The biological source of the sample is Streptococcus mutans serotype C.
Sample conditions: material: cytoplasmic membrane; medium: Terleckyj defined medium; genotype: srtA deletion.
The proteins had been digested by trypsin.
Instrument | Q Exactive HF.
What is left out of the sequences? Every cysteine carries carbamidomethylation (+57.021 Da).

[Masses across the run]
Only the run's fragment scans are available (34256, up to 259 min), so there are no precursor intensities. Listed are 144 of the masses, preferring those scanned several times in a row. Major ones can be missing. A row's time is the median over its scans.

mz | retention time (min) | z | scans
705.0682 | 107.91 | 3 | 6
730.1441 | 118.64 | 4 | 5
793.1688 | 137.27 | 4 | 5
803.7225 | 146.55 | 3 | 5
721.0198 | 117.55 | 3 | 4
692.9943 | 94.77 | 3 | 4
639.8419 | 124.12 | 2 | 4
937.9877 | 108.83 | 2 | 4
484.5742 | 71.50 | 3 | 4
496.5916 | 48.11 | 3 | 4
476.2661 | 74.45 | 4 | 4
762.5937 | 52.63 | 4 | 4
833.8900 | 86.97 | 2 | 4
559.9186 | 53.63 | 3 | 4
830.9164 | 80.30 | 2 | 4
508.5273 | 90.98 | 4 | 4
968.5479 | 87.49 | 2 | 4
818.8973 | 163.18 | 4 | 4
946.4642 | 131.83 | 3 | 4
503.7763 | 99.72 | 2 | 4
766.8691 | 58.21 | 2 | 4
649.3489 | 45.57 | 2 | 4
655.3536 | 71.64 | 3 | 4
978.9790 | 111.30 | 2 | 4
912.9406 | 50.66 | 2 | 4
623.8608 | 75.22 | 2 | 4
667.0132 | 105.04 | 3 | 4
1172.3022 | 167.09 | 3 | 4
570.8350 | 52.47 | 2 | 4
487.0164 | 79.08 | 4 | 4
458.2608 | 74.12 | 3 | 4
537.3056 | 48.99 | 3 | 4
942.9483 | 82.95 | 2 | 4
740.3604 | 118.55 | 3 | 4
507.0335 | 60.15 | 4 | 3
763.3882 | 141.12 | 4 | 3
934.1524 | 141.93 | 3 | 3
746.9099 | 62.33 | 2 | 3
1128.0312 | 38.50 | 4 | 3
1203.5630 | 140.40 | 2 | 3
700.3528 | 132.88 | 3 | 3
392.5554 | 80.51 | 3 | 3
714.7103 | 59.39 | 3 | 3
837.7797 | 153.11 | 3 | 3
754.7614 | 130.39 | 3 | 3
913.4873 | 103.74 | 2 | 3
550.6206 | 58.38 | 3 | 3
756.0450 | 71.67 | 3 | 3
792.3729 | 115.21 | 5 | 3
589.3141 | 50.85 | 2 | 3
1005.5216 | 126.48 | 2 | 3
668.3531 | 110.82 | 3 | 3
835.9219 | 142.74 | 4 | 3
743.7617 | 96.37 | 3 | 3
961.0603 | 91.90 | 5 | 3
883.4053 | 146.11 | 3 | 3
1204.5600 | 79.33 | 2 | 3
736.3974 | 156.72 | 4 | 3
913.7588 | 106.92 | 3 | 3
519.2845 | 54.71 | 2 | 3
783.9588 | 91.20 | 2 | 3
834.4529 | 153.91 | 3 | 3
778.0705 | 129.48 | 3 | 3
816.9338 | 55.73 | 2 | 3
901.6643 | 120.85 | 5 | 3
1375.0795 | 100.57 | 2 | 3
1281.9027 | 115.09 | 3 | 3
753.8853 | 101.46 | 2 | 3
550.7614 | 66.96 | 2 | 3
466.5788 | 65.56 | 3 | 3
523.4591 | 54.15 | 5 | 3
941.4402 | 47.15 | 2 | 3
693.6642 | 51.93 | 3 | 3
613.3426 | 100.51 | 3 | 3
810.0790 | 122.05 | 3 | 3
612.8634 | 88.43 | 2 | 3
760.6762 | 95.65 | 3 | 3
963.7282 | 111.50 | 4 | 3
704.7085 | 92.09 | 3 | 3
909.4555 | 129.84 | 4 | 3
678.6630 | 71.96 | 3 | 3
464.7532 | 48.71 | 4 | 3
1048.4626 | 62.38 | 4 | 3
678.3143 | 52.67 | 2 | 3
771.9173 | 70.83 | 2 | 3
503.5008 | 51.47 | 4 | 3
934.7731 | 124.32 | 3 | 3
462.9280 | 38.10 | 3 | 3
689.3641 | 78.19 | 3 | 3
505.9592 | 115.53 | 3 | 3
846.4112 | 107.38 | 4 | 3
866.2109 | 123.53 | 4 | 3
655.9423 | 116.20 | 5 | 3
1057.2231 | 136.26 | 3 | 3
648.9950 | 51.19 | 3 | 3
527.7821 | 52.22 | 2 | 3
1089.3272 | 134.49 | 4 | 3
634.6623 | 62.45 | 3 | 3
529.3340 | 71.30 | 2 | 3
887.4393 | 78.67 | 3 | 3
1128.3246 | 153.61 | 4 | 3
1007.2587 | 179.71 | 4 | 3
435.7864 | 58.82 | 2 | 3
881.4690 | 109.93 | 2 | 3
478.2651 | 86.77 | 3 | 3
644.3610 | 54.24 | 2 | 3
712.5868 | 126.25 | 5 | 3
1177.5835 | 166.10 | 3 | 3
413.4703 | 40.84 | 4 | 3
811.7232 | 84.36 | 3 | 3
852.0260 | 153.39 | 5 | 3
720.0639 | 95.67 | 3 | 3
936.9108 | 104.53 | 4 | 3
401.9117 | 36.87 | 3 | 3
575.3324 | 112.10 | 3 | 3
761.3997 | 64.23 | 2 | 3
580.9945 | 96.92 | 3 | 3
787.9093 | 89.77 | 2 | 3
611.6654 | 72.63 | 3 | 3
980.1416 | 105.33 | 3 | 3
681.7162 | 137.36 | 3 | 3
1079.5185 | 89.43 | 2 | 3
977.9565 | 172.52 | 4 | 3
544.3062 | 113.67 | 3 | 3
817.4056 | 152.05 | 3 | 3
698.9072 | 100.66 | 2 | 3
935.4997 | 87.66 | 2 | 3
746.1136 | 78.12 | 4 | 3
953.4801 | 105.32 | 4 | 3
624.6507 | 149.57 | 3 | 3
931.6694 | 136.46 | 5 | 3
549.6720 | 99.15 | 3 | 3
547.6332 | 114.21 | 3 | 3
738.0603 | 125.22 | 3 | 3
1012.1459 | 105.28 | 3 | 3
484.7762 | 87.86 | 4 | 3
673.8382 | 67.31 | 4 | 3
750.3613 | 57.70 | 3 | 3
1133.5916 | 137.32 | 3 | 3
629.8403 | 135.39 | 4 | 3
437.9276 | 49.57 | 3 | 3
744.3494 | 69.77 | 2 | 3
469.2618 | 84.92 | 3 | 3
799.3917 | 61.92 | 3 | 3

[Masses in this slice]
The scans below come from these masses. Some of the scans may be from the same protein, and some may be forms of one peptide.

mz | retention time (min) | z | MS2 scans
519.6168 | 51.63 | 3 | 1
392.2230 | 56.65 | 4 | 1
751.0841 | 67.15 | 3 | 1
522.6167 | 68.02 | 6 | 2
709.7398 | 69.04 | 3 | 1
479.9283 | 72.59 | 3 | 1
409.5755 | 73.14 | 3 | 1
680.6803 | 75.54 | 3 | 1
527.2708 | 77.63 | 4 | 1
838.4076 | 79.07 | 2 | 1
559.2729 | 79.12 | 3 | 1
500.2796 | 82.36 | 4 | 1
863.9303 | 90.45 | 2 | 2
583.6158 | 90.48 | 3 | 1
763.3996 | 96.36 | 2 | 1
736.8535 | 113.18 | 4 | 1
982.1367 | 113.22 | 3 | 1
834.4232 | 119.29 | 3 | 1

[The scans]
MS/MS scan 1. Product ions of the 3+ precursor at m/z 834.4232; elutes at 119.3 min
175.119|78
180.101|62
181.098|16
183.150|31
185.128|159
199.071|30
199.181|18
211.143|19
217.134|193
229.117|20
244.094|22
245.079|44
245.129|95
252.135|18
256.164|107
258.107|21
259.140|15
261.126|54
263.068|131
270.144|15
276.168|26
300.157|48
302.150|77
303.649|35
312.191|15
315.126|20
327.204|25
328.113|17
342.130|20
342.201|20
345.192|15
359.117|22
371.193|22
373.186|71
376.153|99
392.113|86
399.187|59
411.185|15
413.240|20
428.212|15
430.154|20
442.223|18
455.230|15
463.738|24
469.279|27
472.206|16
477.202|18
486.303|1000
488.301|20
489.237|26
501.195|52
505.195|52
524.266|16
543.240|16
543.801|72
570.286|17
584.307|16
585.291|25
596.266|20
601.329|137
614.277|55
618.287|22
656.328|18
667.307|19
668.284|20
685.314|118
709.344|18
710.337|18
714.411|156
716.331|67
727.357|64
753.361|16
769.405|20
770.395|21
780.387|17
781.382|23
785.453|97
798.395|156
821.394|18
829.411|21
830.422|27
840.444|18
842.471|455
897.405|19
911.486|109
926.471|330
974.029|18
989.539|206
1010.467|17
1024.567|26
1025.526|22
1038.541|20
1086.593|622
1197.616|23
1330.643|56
Match: ALAADQDIILM[Oxidation]DEPFGALDPITR 99%
From: Quaternary amine transport ATP-binding protein (IGS65_007385, A0AAX1K1G4)
Marked peaks: 175.119 (y1); 276.168 (y2); 486.303 (y4); 601.329 (y5); 714.411 (y6); 785.453 (y7); 842.471 (y8); 989.539 (y9); 1086.593 (y10); 543.801 (y10^2+); 1330.643 (y12); 185.128 (b2); 256.164 (b3); 327.204 (b4); 442.223 (b5); 570.286 (b6); 685.314 (b7); 798.395 (b8); 911.486 (b9); 1024.567 (b10); 259.140 (y2-NH3); 469.279 (y4-NH3); 584.307 (y5-NH3); 1197.616 (y11-H2O); 667.307 (b7-H2O); 668.284 (b7-NH3); 780.387 (b8-H2O); 781.382 (b8-NH3); 183.150 (PI-CO internal); 211.143 (PI internal); 217.134 (PF-CO internal); 229.117 (DI internal); 244.094 (DQ internal); 245.129 (PF internal); 258.107 (AAD internal); 261.126 (LM[Oxidation] internal); 263.068 (M[Oxidation]D internal); 300.157 (ALD internal); 302.150 (PFG internal); 312.191 (PIT internal); 342.130 (DEP internal); 342.201 (DII internal); 359.117 (DQD internal); 371.193 (LAAD internal); 373.186 (PFGA internal); 376.153 (LM[Oxidation]D internal); 392.113 (M[Oxidation]DE internal); 430.154 (ADQD internal); 472.206 (DQDI internal); 489.237 (ILM[Oxidation]D internal); 505.195 (LM[Oxidation]DE internal)

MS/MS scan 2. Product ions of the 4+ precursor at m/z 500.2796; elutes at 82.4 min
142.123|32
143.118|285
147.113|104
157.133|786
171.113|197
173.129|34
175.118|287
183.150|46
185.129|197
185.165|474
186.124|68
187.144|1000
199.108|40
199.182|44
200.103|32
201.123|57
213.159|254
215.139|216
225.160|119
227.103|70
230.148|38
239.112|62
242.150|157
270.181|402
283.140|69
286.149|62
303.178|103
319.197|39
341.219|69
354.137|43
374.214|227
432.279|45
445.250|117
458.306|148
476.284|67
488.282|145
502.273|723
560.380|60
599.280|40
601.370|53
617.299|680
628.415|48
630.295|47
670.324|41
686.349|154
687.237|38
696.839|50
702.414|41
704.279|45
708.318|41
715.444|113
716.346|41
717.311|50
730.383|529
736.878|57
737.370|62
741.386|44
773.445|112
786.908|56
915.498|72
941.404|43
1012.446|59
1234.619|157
Match: TIVLVTHDMDEALKLATK 99%
From: Quaternary amine transport ATP-binding protein (IGS65_007385, A0AAX1K1G4)
Marked peaks: 147.113 (y1); 319.197 (y3); 432.279 (y4); 560.380 (y5); 225.160 (y6^3+); 1234.619 (y11); 686.349 (y12^2+); 736.878 (y13^2+); 215.139 (b2); 230.148 (y2-H2O); 187.144 (a2)

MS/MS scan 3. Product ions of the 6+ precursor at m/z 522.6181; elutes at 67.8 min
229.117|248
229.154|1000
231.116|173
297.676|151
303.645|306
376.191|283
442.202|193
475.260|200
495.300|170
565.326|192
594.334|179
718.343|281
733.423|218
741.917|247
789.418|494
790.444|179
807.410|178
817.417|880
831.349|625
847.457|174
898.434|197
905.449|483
Match: IVVMDKGHMVQQANPTELLRHPATAFVK 60% / anything else 40%
From: Quaternary amine transport ATP-binding protein (IGS65_007385, A0AAX1K1G4), if the peptide is right
Marked peaks: 565.326 (y5); 733.423 (y7); 741.917 (y13^2+); 790.444 (y14^2+); 847.457 (y15^2+); 229.154 (y2-NH3); 442.202 (QQAN internal)

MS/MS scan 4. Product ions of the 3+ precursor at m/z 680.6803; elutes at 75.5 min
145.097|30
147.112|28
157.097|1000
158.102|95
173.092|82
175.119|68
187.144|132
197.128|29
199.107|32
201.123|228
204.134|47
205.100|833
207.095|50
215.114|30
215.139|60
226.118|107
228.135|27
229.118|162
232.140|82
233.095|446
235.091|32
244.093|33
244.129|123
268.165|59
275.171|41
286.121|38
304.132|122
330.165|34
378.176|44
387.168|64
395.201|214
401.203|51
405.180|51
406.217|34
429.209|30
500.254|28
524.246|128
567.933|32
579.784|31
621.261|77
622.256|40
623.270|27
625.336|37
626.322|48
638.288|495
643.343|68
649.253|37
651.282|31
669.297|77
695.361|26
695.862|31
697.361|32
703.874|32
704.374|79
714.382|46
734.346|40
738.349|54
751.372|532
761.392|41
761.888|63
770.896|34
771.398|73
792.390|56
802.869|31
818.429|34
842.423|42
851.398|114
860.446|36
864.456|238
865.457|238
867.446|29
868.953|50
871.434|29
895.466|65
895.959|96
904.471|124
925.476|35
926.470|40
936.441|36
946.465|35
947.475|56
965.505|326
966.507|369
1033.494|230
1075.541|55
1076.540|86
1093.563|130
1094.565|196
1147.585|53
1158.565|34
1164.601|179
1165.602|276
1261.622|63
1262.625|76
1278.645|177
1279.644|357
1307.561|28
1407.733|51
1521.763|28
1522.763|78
Match: unidentified
Part of the spectrum fits: TMATIDKNAQTLLNEYGR, charge 3, m/z 680.35; its peaks: 175.119 (y1); 232.140 (y2); 233.095 (b2); 304.132 (b3); 395.201 (y3); 405.180 (b4); 524.246 (y4); 638.288 (y5); 751.372 (y6); 761.392 (b7); 864.456 (y7); 946.465 (b9); 965.505 (y8); 1093.563 (y9); 1164.601 (y10); 1278.645 (y11); 1521.763 (y13)

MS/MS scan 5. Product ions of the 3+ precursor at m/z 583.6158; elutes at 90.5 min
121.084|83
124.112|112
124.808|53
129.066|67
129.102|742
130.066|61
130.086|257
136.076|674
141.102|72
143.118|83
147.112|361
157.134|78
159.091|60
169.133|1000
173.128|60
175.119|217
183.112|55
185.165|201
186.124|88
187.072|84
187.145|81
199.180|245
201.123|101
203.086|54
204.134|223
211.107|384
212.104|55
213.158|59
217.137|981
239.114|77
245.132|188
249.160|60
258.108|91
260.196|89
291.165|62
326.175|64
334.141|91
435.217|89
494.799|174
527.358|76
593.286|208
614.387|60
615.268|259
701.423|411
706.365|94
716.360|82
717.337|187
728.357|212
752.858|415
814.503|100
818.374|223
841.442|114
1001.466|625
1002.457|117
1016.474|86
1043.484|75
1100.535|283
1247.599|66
Match: none found

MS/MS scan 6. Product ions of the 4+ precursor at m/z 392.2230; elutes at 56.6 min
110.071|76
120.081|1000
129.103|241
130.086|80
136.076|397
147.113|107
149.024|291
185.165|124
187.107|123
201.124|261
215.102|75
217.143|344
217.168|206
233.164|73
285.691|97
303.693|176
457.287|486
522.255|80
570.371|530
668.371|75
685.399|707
Match: KTYEFLVDLGRPK 90%
From: tRNA pseudouridine synthase A (truA, Q8DWH1)
Marked peaks: 147.113 (y1); 457.287 (y4); 570.371 (y5); 285.691 (y5^2+); 685.399 (y6); 522.255 (b4); 129.103 (y1-H2O); 130.086 (y1-NH3); 668.371 (y6-NH3); 187.107 (VD-CO internal); 215.102 (VD internal); 120.081 (F immonium); 136.076 (Y immonium)

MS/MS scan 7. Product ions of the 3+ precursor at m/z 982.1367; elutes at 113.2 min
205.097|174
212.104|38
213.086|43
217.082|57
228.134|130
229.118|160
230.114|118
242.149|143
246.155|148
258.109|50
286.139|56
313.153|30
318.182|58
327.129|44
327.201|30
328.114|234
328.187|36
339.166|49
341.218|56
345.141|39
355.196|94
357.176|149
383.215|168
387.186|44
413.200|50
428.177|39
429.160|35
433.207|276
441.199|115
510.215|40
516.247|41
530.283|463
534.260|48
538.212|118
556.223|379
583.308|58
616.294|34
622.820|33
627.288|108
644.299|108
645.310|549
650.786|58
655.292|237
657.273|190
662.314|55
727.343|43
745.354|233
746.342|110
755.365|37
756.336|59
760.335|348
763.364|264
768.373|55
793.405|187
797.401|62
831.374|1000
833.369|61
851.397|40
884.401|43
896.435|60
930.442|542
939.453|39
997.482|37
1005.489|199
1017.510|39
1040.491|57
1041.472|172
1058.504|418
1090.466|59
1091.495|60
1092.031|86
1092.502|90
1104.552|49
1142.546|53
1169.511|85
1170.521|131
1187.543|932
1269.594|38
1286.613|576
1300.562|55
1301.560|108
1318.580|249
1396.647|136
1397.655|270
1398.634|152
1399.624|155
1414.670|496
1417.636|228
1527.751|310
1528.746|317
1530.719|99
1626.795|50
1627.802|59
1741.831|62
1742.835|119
Match: FGLDTQTPDDIDVIQVEQVADDFHAR 99%
From: tRNA pseudouridine synthase A (truA, Q8DWH1)
Marked peaks: 246.155 (y2); 383.215 (y3); 530.283 (y4); 645.310 (y5); 760.335 (y6); 831.374 (y7); 930.442 (y8); 1058.504 (y9); 1187.543 (y10); 1286.613 (y11); 1414.670 (y12); 1527.751 (y13); 205.097 (b2); 318.182 (b3); 433.207 (b4); 534.260 (b5); 662.314 (b6); 763.364 (b7); 1090.466 (b10); 1318.580 (b12); 1417.636 (b13); 1530.719 (b14); 1040.491 (y9-H2O); 1041.472 (y9-NH3); 1170.521 (y10-NH3); 1269.594 (y11-NH3); 1396.647 (y12-H2O); 1397.655 (y12-NH3); 516.247 (b5-H2O); 644.299 (b6-H2O); 745.354 (b7-H2O); 746.342 (b7-NH3); 1300.562 (b12-H2O); 1301.560 (b12-NH3); 212.104 (TQ-H2O internal); 213.086 (PD internal); 217.082 (DT internal); 228.134 (QV internal); 229.118 (LD internal); 230.114 (TQ internal); 242.149 (IQ internal); 258.109 (EQ internal); 286.139 (GLD internal); 327.129 (DTQ-H2O internal); 328.114 (PDD internal); 328.187 (IDV internal); 339.166 (QVE-H2O internal); 341.218 (VIQ internal); 345.141 (DTQ internal); 357.176 (QVE internal); 387.186 (GLDT internal); 429.160 (TPDD internal); 441.199 (PDDI internal); 556.223 (PDDID internal); 655.292 (PDDIDV internal); 1528.746 (y13 M+1)

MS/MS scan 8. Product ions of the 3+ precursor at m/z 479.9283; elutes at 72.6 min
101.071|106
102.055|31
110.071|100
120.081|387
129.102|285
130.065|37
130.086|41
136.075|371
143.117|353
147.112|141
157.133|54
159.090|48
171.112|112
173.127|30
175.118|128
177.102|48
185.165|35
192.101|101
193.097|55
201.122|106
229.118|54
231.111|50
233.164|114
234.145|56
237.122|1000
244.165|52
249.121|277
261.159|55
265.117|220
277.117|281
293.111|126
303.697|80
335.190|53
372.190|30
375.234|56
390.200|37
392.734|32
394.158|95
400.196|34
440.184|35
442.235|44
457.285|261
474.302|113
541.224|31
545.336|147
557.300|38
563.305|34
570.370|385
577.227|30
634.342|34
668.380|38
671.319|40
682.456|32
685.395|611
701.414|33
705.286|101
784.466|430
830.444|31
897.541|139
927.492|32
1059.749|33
Against scan 6, this peptide measures about 128.10 Da lighter. Shared peaks include scan 6's y1, y4, y5 and y6. Moved by the same mass: scan 6's b4 to 394.158 (b3 here).
Match: TYEFLVDLGRPK 99%
From: tRNA pseudouridine synthase A (truA, Q8DWH1)
Marked peaks: 147.112 (y1); 244.165 (y2); 457.285 (y4); 570.370 (y5); 685.395 (y6); 784.466 (y7); 392.734 (y7^2+); 897.541 (y8); 265.117 (b2); 394.158 (b3); 541.224 (b4); 129.102 (y1-H2O); 130.086 (y1-NH3); 237.122 (a2); 143.117 (LG-CO internal); 171.112 (LG internal); 201.122 (DL-CO internal); 229.118 (DL internal); 233.164 (FL-CO internal); 249.121 (EF-CO internal); 261.159 (FL internal); 277.117 (EF internal); 293.111 (YE internal); 372.190 (EFL-H2O internal); 390.200 (EFL internal); 442.235 (DLGR internal); 102.055 (E immonium); 120.081 (F immonium); 136.075 (Y immonium)

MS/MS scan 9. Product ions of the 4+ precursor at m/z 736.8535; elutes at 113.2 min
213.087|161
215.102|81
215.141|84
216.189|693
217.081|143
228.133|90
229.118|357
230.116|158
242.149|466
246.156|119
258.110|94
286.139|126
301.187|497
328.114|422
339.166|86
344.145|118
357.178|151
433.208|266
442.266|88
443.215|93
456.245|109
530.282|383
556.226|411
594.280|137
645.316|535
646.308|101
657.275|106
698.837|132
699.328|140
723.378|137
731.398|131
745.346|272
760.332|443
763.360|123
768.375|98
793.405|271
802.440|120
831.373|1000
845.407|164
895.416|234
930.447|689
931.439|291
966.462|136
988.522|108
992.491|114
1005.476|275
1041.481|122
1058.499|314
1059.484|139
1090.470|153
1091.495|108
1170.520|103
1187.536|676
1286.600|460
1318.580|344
Same neutral mass as scan 7, at another charge and at about the same time. Shared peaks include that scan's y4, y5, y6, y7, y8, y9, y10 and y11.
Match: FGLDTQTPDDIDVIQVEQVADDFHAR 99%
From: tRNA pseudouridine synthase A (truA, Q8DWH1)
Marked peaks: 246.156 (y2); 530.282 (y4); 645.316 (y5); 760.332 (y6); 831.373 (y7); 930.447 (y8); 1058.499 (y9); 1187.536 (y10); 594.280 (y10^2+); 1286.600 (y11); 433.208 (b4); 763.360 (b7); 1090.470 (b10); 1318.580 (b12); 1041.481 (y9-NH3); 1170.520 (y10-NH3); 698.837 (y12-H2O^2+); 699.328 (y12-NH3^2+); 745.346 (b7-H2O); 213.087 (PD internal); 215.102 (DV internal); 217.081 (DT internal); 228.133 (QV internal); 229.118 (LD internal); 242.149 (IQ internal); 258.110 (EQ internal); 286.139 (GLD internal); 328.114 (PDD internal); 339.166 (QVE-H2O internal); 344.145 (DDI internal); 357.178 (QVE internal); 443.215 (DIDV internal); 456.245 (DVIQ internal); 556.226 (PDDID internal)

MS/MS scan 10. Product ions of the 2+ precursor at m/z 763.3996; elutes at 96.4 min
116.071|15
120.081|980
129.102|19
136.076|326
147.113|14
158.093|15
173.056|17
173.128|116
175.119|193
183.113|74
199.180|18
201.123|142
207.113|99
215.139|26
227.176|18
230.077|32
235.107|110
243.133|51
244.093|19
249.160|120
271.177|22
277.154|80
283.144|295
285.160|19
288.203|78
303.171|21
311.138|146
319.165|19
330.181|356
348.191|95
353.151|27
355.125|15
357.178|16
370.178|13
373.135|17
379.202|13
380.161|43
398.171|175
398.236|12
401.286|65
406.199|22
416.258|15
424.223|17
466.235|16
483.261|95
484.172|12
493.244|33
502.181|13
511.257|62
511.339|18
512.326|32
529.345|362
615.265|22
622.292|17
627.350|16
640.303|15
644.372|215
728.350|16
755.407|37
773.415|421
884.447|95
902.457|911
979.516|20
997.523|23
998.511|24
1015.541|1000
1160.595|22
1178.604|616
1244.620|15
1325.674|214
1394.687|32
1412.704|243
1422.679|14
Match: ISFYLEEDQLLR 99%
From: Quaternary amine transport ATP-binding protein (IGS65_007385, A0AAX1K1G4)
Marked peaks: 175.119 (y1); 288.203 (y2); 401.286 (y3); 529.345 (y4); 644.372 (y5); 773.415 (y6); 902.457 (y7); 1015.541 (y8); 1178.604 (y9); 1325.674 (y10); 1412.704 (y11); 201.123 (b2); 348.191 (b3); 511.257 (b4); 158.093 (y1-NH3); 271.177 (y2-NH3); 627.350 (y5-NH3); 755.407 (y6-H2O); 884.447 (y7-H2O); 997.523 (y8-H2O); 998.511 (y8-NH3); 1160.595 (y9-H2O); 1394.687 (y11-H2O); 183.113 (b2-H2O); 330.181 (b3-H2O); 493.244 (b4-H2O); 173.128 (a2); 483.261 (a4); 199.180 (LL-CO internal); 207.113 (SF-CO internal); 215.139 (LE-CO internal); 227.176 (LL internal); 235.107 (SF internal); 243.133 (LE internal); 244.093 (DQ internal); 249.160 (YL-CO internal); 277.154 (YL internal); 283.144 (FY-CO internal); 311.138 (FY internal); 355.125 (EDQ-H2O internal); 357.178 (DQL internal); 373.135 (EDQ internal); 380.161 (SFY-H2O internal); 398.171 (SFY internal); 406.199 (YLE internal); 424.223 (FYL internal); 502.181 (EEDQ internal); 120.081 (F immonium); 136.076 (Y immonium)

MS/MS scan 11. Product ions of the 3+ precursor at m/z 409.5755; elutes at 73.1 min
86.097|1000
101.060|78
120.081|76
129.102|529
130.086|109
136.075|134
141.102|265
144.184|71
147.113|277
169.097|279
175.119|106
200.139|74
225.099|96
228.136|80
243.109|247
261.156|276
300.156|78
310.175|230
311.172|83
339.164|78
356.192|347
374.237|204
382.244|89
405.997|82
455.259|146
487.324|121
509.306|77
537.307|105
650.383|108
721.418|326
Match: QNLVVADILNK 99%
From: Quaternary amine transport ATP-binding protein (IGS65_007385, A0AAX1K1G4)
Marked peaks: 147.113 (y1); 261.156 (y2); 374.237 (y3); 487.324 (y4); 243.109 (b2); 356.192 (b3); 455.259 (b4); 129.102 (y1-H2O); 130.086 (y1-NH3); 225.099 (b2-H2O); 339.164 (b3-NH3); 537.307 (b5-NH3); 200.139 (NL-CO internal); 228.136 (NL internal); 300.156 (ADI internal); 86.097 (L/I immonium)

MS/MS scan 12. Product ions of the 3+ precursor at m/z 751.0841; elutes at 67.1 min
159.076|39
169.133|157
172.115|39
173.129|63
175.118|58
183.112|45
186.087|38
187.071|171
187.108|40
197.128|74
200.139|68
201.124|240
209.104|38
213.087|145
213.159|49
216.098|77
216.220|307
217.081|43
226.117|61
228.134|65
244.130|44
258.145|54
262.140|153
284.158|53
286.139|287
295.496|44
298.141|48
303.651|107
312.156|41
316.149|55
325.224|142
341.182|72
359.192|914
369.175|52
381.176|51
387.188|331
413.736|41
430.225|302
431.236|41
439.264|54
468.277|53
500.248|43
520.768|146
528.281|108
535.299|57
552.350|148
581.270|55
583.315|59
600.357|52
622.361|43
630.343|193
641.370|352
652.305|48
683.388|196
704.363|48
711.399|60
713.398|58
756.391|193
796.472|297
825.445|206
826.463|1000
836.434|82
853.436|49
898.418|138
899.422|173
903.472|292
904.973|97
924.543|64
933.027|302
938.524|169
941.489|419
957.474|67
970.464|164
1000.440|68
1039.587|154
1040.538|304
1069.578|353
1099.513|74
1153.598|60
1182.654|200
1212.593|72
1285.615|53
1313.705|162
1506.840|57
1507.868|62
Match: ADVTPVKNIMLKDPVSIAPDK 99%
From: Quaternary amine transport ATP-binding protein (IGS65_007385, A0AAX1K1G4)
Marked peaks: 262.140 (y2); 359.192 (y3); 430.225 (y4); 630.343 (y6); 826.463 (y8); 413.736 (y8^2+); 941.489 (y9); 1313.705 (y12); 933.027 (y17^2+); 187.071 (b2); 286.139 (b3); 387.188 (b4); 583.315 (b6); 711.399 (b7); 825.445 (b8); 938.524 (b9); 1069.578 (b10); 1182.654 (b11); 713.398 (b13^2+); 244.130 (y2-H2O); 341.182 (y3-H2O); 369.175 (b4-H2O); 159.076 (a2); 258.145 (a3); 169.133 (PV-CO internal); 173.129 (VT-CO internal); 183.112 (VT-H2O internal); 187.108 (VS internal); 197.128 (PV internal); 200.139 (NI-CO internal); 201.124 (VT internal); 213.087 (DP internal); 228.134 (NI internal); 284.158 (PVS internal); 298.141 (DVT-H2O internal); 312.156 (DPV internal); 316.149 (DVT internal); 325.224 (PVK internal); 439.264 (PVKN internal); 468.277 (PVSIA internal); 552.350 (PVKNI internal); 683.388 (PVKNIM internal)

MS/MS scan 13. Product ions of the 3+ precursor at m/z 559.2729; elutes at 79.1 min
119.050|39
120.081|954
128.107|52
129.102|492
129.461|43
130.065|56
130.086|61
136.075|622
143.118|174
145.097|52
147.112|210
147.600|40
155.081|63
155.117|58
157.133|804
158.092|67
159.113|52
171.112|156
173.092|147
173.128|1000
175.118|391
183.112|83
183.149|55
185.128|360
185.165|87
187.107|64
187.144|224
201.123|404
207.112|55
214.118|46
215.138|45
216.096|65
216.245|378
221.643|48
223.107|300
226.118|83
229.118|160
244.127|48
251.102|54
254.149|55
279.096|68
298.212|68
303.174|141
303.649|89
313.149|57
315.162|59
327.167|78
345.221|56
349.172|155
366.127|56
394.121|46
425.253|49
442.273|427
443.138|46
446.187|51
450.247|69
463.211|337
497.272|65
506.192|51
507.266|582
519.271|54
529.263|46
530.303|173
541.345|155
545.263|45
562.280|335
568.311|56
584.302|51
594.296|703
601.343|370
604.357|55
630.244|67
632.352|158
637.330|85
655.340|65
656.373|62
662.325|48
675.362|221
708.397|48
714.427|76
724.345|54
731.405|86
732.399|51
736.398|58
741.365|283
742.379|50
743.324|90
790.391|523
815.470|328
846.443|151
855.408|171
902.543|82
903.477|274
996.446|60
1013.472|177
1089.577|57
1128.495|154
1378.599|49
Match: AIISYDGTNFSGFQR 99%
From: tRNA pseudouridine synthase A (truA, Q8DWH1)
Marked peaks: 175.118 (y1); 303.174 (y2); 450.247 (y3); 507.266 (y4); 594.296 (y5); 741.365 (y6); 855.408 (y7); 1013.472 (y9); 1128.495 (y10); 1378.599 (y12); 185.128 (b2); 298.212 (b3); 158.092 (y1-NH3); 724.345 (y6-NH3); 996.446 (y9-NH3); 157.133 (a2); 366.127 (SYD internal); 120.081 (F immonium); 136.075 (Y immonium)
Further peaks fit a co-eluting peptide: VATAATASVLDIVNSDK, charge 3, m/z 558.97; its peaks: 147.112 (y1); 171.112 (b2); 349.172 (y3); 463.211 (y4); 562.280 (y5); 675.362 (y6); 790.391 (y7); 903.477 (y8); 1089.577 (y10)

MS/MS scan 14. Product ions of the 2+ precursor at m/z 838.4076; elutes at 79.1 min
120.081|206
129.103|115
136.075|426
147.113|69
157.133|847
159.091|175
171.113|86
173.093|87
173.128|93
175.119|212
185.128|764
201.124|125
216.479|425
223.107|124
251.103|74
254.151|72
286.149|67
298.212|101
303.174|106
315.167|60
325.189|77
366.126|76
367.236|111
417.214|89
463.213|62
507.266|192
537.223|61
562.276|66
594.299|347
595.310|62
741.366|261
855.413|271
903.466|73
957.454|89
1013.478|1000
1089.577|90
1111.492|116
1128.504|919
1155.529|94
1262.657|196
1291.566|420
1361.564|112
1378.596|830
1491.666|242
Same neutral mass as scan 13, in a different charge state and at about the same time. The peaks in common include scan 13's y2, y4, y5, y6, y7, y9, y10 and y12.
Match: AIISYDGTNFSGFQR 99%
From: tRNA pseudouridine synthase A (truA, Q8DWH1)
Marked peaks: 175.119 (y1); 303.174 (y2); 507.266 (y4); 594.299 (y5); 741.366 (y6); 855.413 (y7); 1013.478 (y9); 1128.504 (y10); 1291.566 (y11); 1378.596 (y12); 185.128 (b2); 298.212 (b3); 286.149 (y2-NH3); 1361.564 (y12-NH3); 367.236 (b4-H2O); 157.133 (a2); 173.128 (IS-CO internal); 201.124 (IS internal); 223.107 (SY-CO internal); 251.103 (SY internal); 366.126 (SYD internal); 120.081 (F immonium); 136.075 (Y immonium)

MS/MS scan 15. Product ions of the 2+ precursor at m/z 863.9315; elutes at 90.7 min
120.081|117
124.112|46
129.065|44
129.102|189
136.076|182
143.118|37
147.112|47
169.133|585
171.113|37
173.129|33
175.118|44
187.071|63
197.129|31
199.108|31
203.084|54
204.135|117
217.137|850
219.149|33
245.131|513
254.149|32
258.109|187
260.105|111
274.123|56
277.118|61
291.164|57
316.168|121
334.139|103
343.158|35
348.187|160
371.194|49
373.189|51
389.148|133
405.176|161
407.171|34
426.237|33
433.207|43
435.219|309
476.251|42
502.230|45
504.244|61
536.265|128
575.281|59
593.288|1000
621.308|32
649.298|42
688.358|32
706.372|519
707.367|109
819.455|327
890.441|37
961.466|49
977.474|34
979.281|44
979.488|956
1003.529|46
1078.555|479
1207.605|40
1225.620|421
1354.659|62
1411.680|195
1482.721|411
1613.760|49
Match: IMAGEFVCLIGTSGSGK 99%
From: Quaternary amine transport ATP-binding protein (IGS65_007385, A0AAX1K1G4)
Marked peaks: 147.112 (y1); 204.135 (y2); 291.164 (y3); 348.187 (y4); 435.219 (y5); 536.265 (y6); 593.288 (y7); 706.372 (y8); 819.455 (y9); 979.488 (y10); 1078.555 (y11); 1225.620 (y12); 1354.659 (y13); 1411.680 (y14); 1482.721 (y15); 1613.760 (y16); 245.131 (b2); 316.168 (b3); 373.189 (b4); 502.230 (b5); 649.298 (b6); 129.102 (y1-H2O); 575.281 (y7-H2O); 688.358 (y8-H2O); 961.466 (y10-H2O); 1207.605 (y12-H2O); 217.137 (a2); 621.308 (a6); 129.065 (AG internal); 143.118 (IG-CO internal); 171.113 (IG internal); 187.071 (GE internal); 203.084 (MA internal); 258.109 (AGE internal); 260.105 (VC internal); 274.123 (CL internal); 277.118 (EF internal); 334.139 (GEF internal); 389.148 (MAGE internal); 405.176 (AGEF internal); 407.171 (FVC internal); 433.207 (GEFV internal); 120.081 (F immonium)

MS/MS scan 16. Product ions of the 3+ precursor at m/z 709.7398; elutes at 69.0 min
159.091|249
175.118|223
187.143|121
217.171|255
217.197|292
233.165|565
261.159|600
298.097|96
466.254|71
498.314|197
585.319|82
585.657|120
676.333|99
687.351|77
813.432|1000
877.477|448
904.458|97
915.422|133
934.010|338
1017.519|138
Match: IFIKGEEISDLNPVQLRR 90%
From: Quaternary amine transport ATP-binding protein (IGS65_007385, A0AAX1K1G4)
Marked peaks: 175.118 (y1); 813.432 (y14^2+); 877.477 (y15^2+); 585.319 (y15^3+); 261.159 (b2); 233.165 (a2); 585.657 (y15^3+ M+1)

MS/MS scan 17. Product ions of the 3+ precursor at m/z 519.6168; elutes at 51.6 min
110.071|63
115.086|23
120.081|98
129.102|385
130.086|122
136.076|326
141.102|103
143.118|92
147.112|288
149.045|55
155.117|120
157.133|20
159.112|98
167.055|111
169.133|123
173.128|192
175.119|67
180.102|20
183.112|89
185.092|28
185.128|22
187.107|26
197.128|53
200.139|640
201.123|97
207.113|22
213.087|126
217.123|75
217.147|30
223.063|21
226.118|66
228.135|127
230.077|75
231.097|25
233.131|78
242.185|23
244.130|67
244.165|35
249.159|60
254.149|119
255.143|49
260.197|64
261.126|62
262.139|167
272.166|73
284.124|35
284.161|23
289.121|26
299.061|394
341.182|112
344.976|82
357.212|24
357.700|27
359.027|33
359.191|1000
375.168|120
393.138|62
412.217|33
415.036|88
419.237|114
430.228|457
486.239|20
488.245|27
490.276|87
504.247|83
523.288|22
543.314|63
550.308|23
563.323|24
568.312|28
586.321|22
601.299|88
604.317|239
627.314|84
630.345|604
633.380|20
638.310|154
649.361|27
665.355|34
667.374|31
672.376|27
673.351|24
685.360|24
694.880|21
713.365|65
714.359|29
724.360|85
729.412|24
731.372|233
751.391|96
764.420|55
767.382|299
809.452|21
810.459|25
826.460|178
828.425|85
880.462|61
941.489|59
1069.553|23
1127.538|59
Against scan 12, this peptide measures about 694.40 Da lighter. The peaks in common include scan 12's y2, y3, y4, y6, y8 and y9. Shifted by that mass: that scan's b10 to 375.168 (b3 here).
Match: NIM[Oxidation]LKDPVSIAPDK 99%
From: Quaternary amine transport ATP-binding protein (IGS65_007385, A0AAX1K1G4)
Marked peaks: 147.112 (y1); 262.139 (y2); 359.191 (y3); 180.102 (y3^2+); 430.228 (y4); 543.314 (y5); 630.345 (y6); 729.412 (y7); 826.460 (y8); 941.489 (y9); 665.355 (y12^2+); 228.135 (b2); 375.168 (b3); 731.372 (b6); 828.425 (b7); 129.102 (y1-H2O); 130.086 (y1-NH3); 244.130 (y2-H2O); 341.182 (y3-H2O); 412.217 (y4-H2O); 667.374 (b6-CH4SO); 713.365 (b6-H2O); 200.139 (a2); 157.133 (IA-CO internal); 159.112 (VS-CO internal); 169.133 (PV-CO internal); 173.128 (SI-CO internal); 183.112 (SI-H2O internal); 185.092 (DP-CO internal); 185.128 (IA internal); 187.107 (VS internal); 197.128 (PV internal); 201.123 (SI internal); 213.087 (DP internal); 233.131 (IM[Oxidation]-CO internal); 242.185 (LK internal); 261.126 (IM[Oxidation] internal); 284.124 (APD internal); 284.161 (PVS internal); 357.212 (LKD internal); 504.247 (M[Oxidation]LKD internal)

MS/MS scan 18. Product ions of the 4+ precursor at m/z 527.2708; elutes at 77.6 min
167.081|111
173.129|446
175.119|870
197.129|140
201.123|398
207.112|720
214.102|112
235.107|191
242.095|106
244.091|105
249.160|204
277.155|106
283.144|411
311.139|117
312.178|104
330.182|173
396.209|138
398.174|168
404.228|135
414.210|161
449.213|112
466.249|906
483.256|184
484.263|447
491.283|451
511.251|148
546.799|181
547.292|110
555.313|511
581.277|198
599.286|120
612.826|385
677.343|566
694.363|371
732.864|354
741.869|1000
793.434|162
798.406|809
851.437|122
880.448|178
Against scan 10, the neutral mass is about 580.27 Da heavier. The peaks in common include that scan's b2, b4 and y1.
Match: ISFYLEEDQLLRDTAHR 99%
From: Quaternary amine transport ATP-binding protein (IGS65_007385, A0AAX1K1G4)
Marked peaks: 175.119 (y1); 312.178 (y2); 484.263 (y4); 599.286 (y5); 491.283 (y8^2+); 555.313 (y9^2+); 612.826 (y10^2+); 677.343 (y11^2+); 741.869 (y12^2+); 798.406 (y13^2+); 201.123 (b2); 511.251 (b4); 466.249 (y4-H2O); 581.277 (y5-H2O); 851.437 (y7-NH3); 546.799 (y9-NH3^2+); 732.864 (y12-H2O^2+); 330.182 (b3-H2O); 173.129 (a2); 483.256 (a4); 207.112 (SF-CO internal); 235.107 (SF internal); 244.091 (DQ internal); 249.160 (YL-CO internal); 277.155 (YL internal); 283.144 (FY-CO internal); 311.139 (FY internal); 398.174 (SFY internal)

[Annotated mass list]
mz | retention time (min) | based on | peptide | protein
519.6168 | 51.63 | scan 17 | NIM[Oxidation]LKDPVSIAPDK | Quaternary amine transport ATP-binding protein (A0AAX1K1G4)
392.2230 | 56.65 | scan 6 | KTYEFLVDLGRPK | truA
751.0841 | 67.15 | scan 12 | ADVTPVKNIMLKDPVSIAPDK | Quaternary amine transport ATP-binding protein (A0AAX1K1G4)
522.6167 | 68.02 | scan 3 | IVVMDKGHMVQQANPTELLRHPATAFVK (uncertain) | Quaternary amine transport ATP-binding protein (A0AAX1K1G4), if the peptide is right
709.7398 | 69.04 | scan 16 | IFIKGEEISDLNPVQLRR | Quaternary amine transport ATP-binding protein (A0AAX1K1G4)
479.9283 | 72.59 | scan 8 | TYEFLVDLGRPK | truA
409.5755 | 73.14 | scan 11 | QNLVVADILNK | Quaternary amine transport ATP-binding protein (A0AAX1K1G4)
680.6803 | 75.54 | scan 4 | unlabelled | -
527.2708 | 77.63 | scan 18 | ISFYLEEDQLLRDTAHR | Quaternary amine transport ATP-binding protein (A0AAX1K1G4)
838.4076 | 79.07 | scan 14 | AIISYDGTNFSGFQR | truA
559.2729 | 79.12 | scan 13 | AIISYDGTNFSGFQR | truA
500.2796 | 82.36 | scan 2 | TIVLVTHDMDEALKLATK | Quaternary amine transport ATP-binding protein (A0AAX1K1G4)
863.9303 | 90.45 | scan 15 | IMAGEFVCLIGTSGSGK | Quaternary amine transport ATP-binding protein (A0AAX1K1G4)
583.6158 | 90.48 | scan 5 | unlabelled | -
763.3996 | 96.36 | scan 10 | ISFYLEEDQLLR | Quaternary amine transport ATP-binding protein (A0AAX1K1G4)
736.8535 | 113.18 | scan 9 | FGLDTQTPDDIDVIQVEQVADDFHAR | truA
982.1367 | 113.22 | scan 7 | FGLDTQTPDDIDVIQVEQVADDFHAR | truA
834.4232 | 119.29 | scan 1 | ALAADQDIILM[Oxidation]DEPFGALDPITR | Quaternary amine transport ATP-binding protein (A0AAX1K1G4)

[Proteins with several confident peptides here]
- Scans 1, 2, 10, 11, 12, 15, 16, 17 and 18: 9 peptides of Quaternary amine transport ATP-binding protein (IGS65_007385, A0AAX1K1G4). These scans cover residues 29-45, 63-80, 153-175, 192-209, 250-270 and 311-338 of its 383 residues. Scan 3 may belong here too.
- Scans 6, 7, 8, 9, 13 and 14: 4 peptides of tRNA pseudouridine synthase A (truA, Q8DWH1). These scans cover residues 6-20, 78-103 and 109-121 of its 249 residues.